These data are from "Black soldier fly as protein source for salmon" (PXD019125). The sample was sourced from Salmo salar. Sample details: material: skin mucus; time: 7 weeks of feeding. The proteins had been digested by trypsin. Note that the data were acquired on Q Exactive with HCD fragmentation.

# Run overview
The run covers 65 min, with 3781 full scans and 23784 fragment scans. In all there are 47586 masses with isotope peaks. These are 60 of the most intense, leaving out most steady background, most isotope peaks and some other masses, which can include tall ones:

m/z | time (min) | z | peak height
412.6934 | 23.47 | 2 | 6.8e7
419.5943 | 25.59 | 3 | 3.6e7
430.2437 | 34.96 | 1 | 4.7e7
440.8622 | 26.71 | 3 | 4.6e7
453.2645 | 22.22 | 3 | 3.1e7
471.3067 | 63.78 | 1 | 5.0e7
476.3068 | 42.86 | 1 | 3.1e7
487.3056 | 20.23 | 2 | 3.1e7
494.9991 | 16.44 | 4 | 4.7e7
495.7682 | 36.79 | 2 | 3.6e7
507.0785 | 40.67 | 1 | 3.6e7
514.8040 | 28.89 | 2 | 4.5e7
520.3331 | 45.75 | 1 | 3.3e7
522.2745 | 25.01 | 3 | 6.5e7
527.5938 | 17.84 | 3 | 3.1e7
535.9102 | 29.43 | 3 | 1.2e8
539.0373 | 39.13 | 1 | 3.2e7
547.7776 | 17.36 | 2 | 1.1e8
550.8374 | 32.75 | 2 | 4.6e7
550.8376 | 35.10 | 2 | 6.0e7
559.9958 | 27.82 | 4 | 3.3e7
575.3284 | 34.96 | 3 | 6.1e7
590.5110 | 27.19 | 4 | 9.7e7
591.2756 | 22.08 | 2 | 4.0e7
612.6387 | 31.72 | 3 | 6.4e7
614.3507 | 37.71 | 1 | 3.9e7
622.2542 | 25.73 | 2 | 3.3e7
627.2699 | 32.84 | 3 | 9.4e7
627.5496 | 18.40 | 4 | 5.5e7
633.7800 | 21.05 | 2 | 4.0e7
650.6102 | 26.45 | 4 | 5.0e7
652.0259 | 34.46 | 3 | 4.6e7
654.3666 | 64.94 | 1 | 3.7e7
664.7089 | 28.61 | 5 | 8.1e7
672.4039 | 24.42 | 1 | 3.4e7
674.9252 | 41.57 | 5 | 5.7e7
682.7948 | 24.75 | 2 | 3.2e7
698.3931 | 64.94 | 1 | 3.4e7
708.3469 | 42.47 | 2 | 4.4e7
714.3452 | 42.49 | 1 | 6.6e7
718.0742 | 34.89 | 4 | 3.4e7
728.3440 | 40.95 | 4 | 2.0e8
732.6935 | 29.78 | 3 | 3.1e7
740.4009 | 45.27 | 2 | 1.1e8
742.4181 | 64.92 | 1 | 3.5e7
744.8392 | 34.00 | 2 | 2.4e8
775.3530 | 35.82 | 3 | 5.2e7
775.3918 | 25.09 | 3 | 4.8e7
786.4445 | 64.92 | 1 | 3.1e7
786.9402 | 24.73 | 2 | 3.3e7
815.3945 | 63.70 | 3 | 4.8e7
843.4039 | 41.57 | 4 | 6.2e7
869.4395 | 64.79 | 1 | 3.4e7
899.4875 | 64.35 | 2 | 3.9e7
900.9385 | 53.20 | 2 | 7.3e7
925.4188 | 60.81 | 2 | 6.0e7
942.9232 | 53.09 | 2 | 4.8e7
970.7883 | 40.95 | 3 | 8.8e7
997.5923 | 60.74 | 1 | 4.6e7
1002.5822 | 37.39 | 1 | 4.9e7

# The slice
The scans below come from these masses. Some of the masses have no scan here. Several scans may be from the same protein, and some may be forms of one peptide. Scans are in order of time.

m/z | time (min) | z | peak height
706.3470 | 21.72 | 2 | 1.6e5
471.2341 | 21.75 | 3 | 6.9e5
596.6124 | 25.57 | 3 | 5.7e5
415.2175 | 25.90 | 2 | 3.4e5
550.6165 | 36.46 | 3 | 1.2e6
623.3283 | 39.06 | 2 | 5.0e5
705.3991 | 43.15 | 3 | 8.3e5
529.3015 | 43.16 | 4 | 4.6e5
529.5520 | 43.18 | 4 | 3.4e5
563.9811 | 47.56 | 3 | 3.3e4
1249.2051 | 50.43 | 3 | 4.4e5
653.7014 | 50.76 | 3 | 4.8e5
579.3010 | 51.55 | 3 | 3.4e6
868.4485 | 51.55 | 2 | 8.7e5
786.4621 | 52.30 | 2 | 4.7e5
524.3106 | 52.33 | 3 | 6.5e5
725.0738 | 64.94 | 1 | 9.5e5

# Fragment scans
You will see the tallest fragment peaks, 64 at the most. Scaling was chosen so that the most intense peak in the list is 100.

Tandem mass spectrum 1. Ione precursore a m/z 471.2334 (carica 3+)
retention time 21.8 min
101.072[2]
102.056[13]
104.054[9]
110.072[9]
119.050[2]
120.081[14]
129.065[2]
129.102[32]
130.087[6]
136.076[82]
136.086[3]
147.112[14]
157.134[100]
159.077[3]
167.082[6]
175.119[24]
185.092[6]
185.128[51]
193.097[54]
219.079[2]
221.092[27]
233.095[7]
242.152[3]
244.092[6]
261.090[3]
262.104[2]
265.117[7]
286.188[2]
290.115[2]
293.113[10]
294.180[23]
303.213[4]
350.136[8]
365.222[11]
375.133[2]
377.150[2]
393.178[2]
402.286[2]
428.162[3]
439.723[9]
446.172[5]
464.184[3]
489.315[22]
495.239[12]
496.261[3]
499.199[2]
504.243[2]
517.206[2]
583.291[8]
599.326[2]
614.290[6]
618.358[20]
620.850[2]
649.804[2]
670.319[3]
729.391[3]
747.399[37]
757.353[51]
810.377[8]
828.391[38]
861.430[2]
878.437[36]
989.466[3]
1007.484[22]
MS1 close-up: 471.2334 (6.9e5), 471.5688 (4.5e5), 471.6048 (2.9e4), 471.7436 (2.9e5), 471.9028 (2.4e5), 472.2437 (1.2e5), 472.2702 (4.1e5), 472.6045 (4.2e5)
Ion assignments: [(101.072, "int AG-CO"), (102.056, "Imm-E"), (104.054, "Imm-M"), (129.065, "int AG"), (136.076, "Imm-Y"), (157.134, "a2"), (175.119, "y1"), (185.128, "b2"), (193.097, "int GY-CO"), (221.092, "int GY"), (233.095, "int EM-CO"), (242.152, "b3"), (261.090, "int EM"), (265.117, "int YE-CO"), (286.188, "y2-NH3"), (293.113, "int YE"), (303.213, "y2"), (350.136, "int GYE"), (402.286, "y3"), (439.723, "y7²⁺"), (489.315, "y4"), (495.239, "y8-H2O²⁺"), (504.243, "y8²⁺"), (614.290, "y10²⁺"), (618.358, "y5"), (649.804, "y11²⁺"), (729.391, "y6-H2O"), (747.399, "y6"), (878.437, "y7"), (989.466, "y8-H2O"), (1007.484, "y8")]
Putative peptide: LAGYEMEESVKR - 99%

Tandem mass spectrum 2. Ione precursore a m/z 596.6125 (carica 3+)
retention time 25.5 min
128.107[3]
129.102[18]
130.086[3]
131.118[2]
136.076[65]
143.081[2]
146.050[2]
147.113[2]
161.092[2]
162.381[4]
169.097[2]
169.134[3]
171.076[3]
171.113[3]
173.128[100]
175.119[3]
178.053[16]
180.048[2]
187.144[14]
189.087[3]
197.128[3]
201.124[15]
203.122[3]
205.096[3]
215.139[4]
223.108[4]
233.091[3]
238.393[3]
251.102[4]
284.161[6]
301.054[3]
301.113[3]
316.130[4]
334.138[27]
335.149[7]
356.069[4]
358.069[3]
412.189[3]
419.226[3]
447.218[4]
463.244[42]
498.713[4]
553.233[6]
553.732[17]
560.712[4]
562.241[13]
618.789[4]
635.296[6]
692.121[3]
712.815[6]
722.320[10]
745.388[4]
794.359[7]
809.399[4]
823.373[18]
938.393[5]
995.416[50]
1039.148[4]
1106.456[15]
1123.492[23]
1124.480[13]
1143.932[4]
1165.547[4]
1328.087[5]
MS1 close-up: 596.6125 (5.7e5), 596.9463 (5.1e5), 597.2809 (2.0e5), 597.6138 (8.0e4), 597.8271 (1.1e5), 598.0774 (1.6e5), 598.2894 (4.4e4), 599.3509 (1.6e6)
Ion assignments: [(129.102, "y1-H2O"), (130.086, "y1-NH3"), (136.076, "Imm-Y"), (147.113, "y1"), (161.092, "int ST-CO"), (171.076, "int ST-H2O"), (173.128, "a2"), (187.144, "int TI-CO"), (189.087, "int ST"), (197.128, "int TI-H2O"), (201.124, "b2"), (215.139, "int TI"), (223.108, "int YS-CO"), (233.091, "int YS-H2O"), (251.102, "int YS"), (301.113, "int QGD"), (412.189, "y7²⁺"), (463.244, "y3"), (553.233, "y10-H2O²⁺"), (553.732, "y10-NH3²⁺"), (562.241, "y10²⁺"), (618.789, "y11²⁺"), (635.296, "y5"), (712.815, "y13²⁺"), (722.320, "y6"), (794.359, "y14²⁺"), (823.373, "y7"), (938.393, "y8"), (995.416, "y9"), (1106.456, "y10-NH3"), (1123.492, "y10")]
Putative peptide: SLYSTIQGDTSGDC[+57.0215]RK - 99%

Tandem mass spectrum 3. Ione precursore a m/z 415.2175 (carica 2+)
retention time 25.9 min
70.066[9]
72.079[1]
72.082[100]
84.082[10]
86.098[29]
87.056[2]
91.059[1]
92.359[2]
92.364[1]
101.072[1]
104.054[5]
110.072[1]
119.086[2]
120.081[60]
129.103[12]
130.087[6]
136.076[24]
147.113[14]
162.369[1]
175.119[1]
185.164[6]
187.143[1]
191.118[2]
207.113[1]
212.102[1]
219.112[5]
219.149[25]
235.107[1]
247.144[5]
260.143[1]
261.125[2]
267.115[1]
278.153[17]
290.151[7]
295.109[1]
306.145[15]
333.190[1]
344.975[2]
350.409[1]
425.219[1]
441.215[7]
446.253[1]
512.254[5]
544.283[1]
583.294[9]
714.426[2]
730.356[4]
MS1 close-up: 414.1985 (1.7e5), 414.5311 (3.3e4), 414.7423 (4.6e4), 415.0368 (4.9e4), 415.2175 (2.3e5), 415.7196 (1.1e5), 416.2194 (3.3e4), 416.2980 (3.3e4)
Ion assignments: [(72.082, "Imm-V"), (84.082, "Imm-K-NH3"), (104.054, "Imm-M"), (120.081, "Imm-F"), (129.103, "y1-H2O"), (130.087, "y1-NH3"), (136.076, "Imm-Y"), (147.113, "y1"), (191.118, "int FA-CO"), (207.113, "int AY-CO"), (219.112, "int FA"), (219.149, "a2"), (235.107, "int AY"), (247.144, "b2"), (260.143, "y2-H2O"), (261.125, "y2-NH3"), (267.115, "int YM-CO"), (278.153, "y2"), (290.151, "int FAA"), (295.109, "int YM"), (306.145, "int AAY"), (441.215, "y3"), (512.254, "y4"), (583.294, "y5"), (730.356, "y6")]
Putative peptide: VFAAYMK - 99%

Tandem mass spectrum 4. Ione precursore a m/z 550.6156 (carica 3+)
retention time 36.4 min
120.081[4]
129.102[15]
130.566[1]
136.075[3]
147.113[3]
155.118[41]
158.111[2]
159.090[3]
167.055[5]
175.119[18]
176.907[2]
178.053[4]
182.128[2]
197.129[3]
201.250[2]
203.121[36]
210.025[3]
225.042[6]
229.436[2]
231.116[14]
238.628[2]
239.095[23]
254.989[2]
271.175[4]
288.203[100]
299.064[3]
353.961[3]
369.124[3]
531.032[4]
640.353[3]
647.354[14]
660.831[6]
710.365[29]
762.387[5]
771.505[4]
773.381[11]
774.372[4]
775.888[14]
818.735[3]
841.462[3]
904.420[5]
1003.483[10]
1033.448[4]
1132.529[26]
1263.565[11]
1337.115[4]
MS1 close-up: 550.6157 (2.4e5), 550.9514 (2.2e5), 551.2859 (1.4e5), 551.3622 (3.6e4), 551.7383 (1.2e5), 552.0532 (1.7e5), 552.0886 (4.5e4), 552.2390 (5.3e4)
Ion assignments: [(175.119, "y1"), (203.121, "a2"), (231.116, "b2"), (271.175, "y2-NH3"), (288.203, "y2"), (647.354, "y5"), (660.831, "y11²⁺"), (710.365, "y12²⁺"), (762.387, "y6"), (775.888, "y13²⁺"), (1003.483, "b9")]
Putative peptide: VMVSRSEVDMLDIR - 99%

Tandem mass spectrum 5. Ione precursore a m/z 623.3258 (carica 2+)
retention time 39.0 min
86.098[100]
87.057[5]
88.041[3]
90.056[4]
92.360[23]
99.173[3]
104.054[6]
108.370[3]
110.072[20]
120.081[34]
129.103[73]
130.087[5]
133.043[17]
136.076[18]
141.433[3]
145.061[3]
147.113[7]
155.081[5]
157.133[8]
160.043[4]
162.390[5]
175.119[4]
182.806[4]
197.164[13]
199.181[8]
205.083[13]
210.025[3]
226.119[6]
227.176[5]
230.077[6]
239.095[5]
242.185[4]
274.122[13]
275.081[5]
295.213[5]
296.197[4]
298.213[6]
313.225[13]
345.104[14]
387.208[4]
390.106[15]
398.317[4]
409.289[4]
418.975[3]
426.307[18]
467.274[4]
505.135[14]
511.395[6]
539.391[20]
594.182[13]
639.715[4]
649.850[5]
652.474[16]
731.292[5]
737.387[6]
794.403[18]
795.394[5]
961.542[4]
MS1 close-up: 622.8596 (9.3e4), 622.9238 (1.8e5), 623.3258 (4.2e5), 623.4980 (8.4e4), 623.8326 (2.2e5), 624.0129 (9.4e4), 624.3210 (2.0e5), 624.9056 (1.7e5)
Ion assignments: [(86.098, "Imm-L/I"), (88.041, "Imm-D"), (90.056, "y1"), (133.043, "Imm-C(cam)"), (205.083, "y2"), (230.077, "int GGD"), (275.081, "int C[+57.0215]GG"), (295.213, "b3-H2O"), (296.197, "b3-NH3"), (298.213, "int ALL"), (313.225, "b3"), (345.104, "int GGDD"), (387.208, "int LLC[+57.0215]"), (390.106, "int C[+57.0215]GGD"), (426.307, "b4"), (511.395, "a5"), (539.391, "b5"), (594.182, "y6"), (652.474, "b6")]
Putative peptide: KALLLLC[+57.0215]GGDDA - 90%

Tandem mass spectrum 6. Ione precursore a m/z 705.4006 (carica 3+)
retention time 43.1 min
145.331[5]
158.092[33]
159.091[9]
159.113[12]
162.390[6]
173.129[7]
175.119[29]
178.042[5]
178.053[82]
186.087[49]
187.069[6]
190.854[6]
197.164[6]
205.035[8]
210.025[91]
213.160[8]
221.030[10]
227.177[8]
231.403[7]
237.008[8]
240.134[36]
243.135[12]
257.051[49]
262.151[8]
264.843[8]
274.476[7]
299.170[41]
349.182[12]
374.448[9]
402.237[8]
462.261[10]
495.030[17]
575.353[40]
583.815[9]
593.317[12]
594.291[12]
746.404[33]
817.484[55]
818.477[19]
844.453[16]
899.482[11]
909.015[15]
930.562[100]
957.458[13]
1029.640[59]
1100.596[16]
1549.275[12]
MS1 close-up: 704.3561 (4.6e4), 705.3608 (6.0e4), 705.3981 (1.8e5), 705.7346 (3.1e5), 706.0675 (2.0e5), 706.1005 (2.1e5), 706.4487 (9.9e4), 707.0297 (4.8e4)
Ion assignments: [(158.092, "a2"), (175.119, "y1"), (186.087, "b2"), (213.160, "int VL"), (227.177, "int LI"), (243.135, "int IE"), (262.151, "y2"), (299.170, "b3"), (349.182, "y3"), (462.261, "y4"), (575.353, "y5"), (583.815, "b12-H2O²⁺"), (817.484, "y7"), (844.453, "y16²⁺"), (930.562, "y8"), (957.458, "b10"), (1029.640, "y9")]
Putative peptide: NAIKGAGTDEKVLIEILSSR - 99%

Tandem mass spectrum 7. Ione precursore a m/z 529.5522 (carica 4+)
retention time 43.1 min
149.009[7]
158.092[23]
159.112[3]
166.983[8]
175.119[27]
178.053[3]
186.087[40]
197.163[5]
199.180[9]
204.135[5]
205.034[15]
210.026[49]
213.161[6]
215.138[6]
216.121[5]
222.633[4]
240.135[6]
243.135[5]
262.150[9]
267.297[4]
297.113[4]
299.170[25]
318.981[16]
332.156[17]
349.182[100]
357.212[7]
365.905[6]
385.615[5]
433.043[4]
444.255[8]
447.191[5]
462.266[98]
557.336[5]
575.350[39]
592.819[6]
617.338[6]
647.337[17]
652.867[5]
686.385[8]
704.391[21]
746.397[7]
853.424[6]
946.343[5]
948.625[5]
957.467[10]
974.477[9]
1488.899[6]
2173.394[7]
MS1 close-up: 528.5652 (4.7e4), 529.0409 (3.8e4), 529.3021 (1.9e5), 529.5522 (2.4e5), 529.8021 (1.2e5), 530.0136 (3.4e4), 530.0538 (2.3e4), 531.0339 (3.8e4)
Ion assignments: [(158.092, "a2"), (175.119, "y1"), (186.087, "b2"), (213.161, "int VL"), (215.138, "int IE-CO"), (222.633, "y4-H2O²⁺"), (243.135, "int IE"), (262.150, "y2"), (299.170, "b3"), (332.156, "y3-NH3"), (349.182, "y3"), (357.212, "int EKV"), (444.255, "y4-H2O"), (462.266, "y4"), (557.336, "y5-H2O"), (575.350, "y5"), (592.819, "b12²⁺"), (686.385, "y6-H2O"), (704.391, "y6"), (957.467, "b10")]
Putative peptide: NAIKGAGTDEKVLIEILSSR selected as M+1 - 99%

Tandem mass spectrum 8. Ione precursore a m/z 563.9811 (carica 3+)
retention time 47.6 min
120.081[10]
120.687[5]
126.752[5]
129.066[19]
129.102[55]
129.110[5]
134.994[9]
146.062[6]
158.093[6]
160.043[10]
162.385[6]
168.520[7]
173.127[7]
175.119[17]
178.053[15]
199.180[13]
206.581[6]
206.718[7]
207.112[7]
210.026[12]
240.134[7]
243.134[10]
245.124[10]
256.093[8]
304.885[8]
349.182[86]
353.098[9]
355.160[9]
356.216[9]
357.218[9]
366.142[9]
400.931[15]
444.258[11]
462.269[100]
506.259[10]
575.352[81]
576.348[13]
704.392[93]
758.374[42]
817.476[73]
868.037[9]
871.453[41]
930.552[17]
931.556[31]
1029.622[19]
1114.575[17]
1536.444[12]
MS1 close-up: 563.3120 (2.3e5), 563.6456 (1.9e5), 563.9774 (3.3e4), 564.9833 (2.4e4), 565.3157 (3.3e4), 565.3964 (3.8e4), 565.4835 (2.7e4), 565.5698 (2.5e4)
Ion assignments: [(129.066, "b2"), (158.093, "a3"), (175.119, "y1"), (243.134, "int IE"), (245.124, "y2-NH3"), (349.182, "y3"), (356.216, "int LIE"), (444.258, "y4-H2O"), (462.269, "y4"), (575.352, "y5"), (704.392, "y6"), (758.374, "b8"), (817.476, "y7"), (871.453, "b9"), (930.552, "y8"), (931.556, "y8 isotope"), (1029.622, "y9")]
Putative peptide: GAGTDEKVLIEILSSR selected as M+2 - 99%

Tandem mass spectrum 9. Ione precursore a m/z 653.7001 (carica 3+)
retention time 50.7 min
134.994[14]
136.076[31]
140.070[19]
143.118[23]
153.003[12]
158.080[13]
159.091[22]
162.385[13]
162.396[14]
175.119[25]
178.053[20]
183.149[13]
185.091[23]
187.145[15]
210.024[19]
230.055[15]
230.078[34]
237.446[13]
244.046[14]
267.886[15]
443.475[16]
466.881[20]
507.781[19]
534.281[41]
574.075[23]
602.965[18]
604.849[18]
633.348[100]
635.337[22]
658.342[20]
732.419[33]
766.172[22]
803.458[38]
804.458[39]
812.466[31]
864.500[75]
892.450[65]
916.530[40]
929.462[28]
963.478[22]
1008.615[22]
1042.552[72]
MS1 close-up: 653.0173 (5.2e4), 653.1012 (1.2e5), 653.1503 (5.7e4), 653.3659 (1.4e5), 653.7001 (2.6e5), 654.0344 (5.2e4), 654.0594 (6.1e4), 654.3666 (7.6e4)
Ion assignments: [(175.119, "y1"), (534.281, "y4"), (633.348, "y5"), (732.419, "y6"), (803.458, "y7"), (804.458, "y7 isotope"), (812.466, "y15-NH3²⁺"), (864.500, "y16²⁺"), (916.530, "y8"), (929.462, "b9"), (1042.552, "b10")]
Putative peptide: ETSGGLRDLLLAVVKC[+57.0215]AR selected as M+1 - 90%

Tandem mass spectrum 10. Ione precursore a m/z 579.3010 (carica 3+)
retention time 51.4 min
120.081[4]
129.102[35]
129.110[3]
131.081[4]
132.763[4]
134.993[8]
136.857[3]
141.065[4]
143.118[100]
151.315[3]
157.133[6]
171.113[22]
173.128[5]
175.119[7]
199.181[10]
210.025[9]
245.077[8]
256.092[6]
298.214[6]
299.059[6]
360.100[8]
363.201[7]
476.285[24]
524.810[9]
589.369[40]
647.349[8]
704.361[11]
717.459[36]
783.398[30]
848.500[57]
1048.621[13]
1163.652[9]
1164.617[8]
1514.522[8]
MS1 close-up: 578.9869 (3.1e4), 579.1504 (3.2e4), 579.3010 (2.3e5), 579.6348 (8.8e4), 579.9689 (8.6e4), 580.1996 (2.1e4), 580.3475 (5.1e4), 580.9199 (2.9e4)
Ion assignments: [(143.118, "a2"), (171.113, "b2"), (175.119, "y1"), (245.077, "int DE"), (363.201, "y3"), (476.285, "y4"), (524.810, "y9²⁺"), (589.369, "y5"), (704.361, "y12²⁺"), (717.459, "y6"), (783.398, "y14²⁺"), (848.500, "y7"), (1048.621, "y9"), (1163.652, "y10")]
Putative peptide: GLGTDEDSIMKLLTSR - 99%

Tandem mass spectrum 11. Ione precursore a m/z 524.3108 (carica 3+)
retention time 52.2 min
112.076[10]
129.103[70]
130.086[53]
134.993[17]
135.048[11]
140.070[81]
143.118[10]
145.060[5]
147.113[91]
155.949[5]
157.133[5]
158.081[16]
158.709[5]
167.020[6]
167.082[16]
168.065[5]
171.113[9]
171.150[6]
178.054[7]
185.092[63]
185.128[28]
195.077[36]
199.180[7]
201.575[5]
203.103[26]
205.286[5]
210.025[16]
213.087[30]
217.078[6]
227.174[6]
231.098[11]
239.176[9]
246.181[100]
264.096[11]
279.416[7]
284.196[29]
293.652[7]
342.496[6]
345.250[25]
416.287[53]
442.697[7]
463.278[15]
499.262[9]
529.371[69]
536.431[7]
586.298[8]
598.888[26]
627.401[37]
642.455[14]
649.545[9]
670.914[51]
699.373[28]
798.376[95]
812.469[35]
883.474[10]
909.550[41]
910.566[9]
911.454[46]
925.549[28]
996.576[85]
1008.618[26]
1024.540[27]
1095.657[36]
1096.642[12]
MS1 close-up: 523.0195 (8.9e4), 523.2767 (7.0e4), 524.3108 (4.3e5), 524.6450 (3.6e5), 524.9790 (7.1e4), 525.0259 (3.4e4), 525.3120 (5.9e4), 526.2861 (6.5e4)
Ion assignments: [(129.103, "y1-H2O"), (130.086, "y1-NH3"), (143.118, "int GL-CO"), (145.060, "int SG"), (147.113, "y1"), (157.133, "int LA-CO"), (171.113, "int GL"), (185.128, "int LA"), (199.180, "int LL-CO"), (203.103, "a2"), (213.087, "b2-H2O"), (227.174, "int LL"), (231.098, "b2"), (246.181, "y2"), (284.196, "int LAV"), (345.250, "y3"), (416.287, "y4"), (529.371, "y5"), (598.888, "y11²⁺"), (627.401, "y12²⁺"), (642.455, "y6"), (670.914, "y13²⁺"), (798.376, "b8-H2O"), (911.454, "b9-H2O"), (1024.540, "b10-H2O")]
Putative peptide: ETSGGLRDLLLAVVK - 99%

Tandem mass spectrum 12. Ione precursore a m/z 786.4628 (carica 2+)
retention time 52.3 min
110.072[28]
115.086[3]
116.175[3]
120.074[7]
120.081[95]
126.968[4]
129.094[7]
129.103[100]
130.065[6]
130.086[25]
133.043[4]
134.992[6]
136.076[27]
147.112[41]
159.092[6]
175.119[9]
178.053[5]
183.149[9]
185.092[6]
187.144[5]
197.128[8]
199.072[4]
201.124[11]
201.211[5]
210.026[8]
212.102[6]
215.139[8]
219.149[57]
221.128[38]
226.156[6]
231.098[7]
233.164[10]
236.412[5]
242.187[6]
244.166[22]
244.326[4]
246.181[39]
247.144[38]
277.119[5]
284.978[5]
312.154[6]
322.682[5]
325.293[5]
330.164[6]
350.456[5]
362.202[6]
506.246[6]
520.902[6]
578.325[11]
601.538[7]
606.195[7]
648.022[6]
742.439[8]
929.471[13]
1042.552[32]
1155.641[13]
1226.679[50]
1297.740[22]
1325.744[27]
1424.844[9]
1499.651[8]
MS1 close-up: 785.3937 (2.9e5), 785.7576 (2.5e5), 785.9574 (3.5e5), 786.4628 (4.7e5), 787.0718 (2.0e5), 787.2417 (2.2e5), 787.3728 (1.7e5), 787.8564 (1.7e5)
Ion assignments: [(129.103, "y1-H2O"), (130.086, "y1-NH3"), (147.112, "y1"), (231.098, "b2"), (246.181, "y2"), (578.325, "b11²⁺"), (929.471, "b9"), (1042.552, "b10"), (1155.641, "b11"), (1226.679, "b12"), (1325.744, "b13"), (1424.844, "y14-NH3")]
Putative peptide: ETSGGLRDLLLAVVK selected as M+1 - 99%

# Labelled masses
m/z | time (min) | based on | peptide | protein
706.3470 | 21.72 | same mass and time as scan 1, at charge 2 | LAGYEMEESVKR | Annexin (A0ABM3EFF0)
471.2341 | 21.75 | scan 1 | LAGYEMEESVKR | Annexin (A0ABM3EFF0)
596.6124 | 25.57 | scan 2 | SLYSTIQGDTSGDC[+57.0215]RK | Annexin (A0ABM3EFF0)
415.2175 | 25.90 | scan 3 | VFAAYMK | Annexin (A0ABM3EFF0)
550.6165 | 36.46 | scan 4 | VMVSRSEVDMLDIR | Annexin (A0ABM3EFF0)
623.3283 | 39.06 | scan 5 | KALLLLC[+57.0215]GGDDA | Annexin (A0ABM3EFF0)
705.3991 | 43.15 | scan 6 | NAIKGAGTDEKVLIEILSSR | Annexin (A0ABM3EFF0)
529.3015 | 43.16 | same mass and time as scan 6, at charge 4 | NAIKGAGTDEKVLIEILSSR | Annexin (A0ABM3EFF0)
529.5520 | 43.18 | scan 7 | NAIKGAGTDEKVLIEILSSR selected as M+1 | Annexin (A0ABM3EFF0)
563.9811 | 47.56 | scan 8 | GAGTDEKVLIEILSSR selected as M+2 | Annexin (A0ABM3EFF0)
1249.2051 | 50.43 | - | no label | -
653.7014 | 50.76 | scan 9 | ETSGGLRDLLLAVVKC[+57.0215]AR selected as M+1 | Annexin (A0ABM3EFF0)
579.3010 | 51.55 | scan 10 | GLGTDEDSIMKLLTSR | Annexin (A0ABM3EFF0)
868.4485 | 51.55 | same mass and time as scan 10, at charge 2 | GLGTDEDSIMKLLTSR | Annexin (A0ABM3EFF0)
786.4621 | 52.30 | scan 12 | ETSGGLRDLLLAVVK selected as M+1 | Annexin (A0ABM3EFF0)
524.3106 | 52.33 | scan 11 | ETSGGLRDLLLAVVK | Annexin (A0ABM3EFF0)
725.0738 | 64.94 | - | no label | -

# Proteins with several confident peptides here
- Scans 1, 2, 3, 4, 5, 6, 7, 8, 9, 10, 11 and 12: 10 peptides of Annexin (LOC123739485, A0ABM3EFF0). These scans cover residues 28-43, 96-115, 205-241, 268-281 and 291-317 of its 317 residues.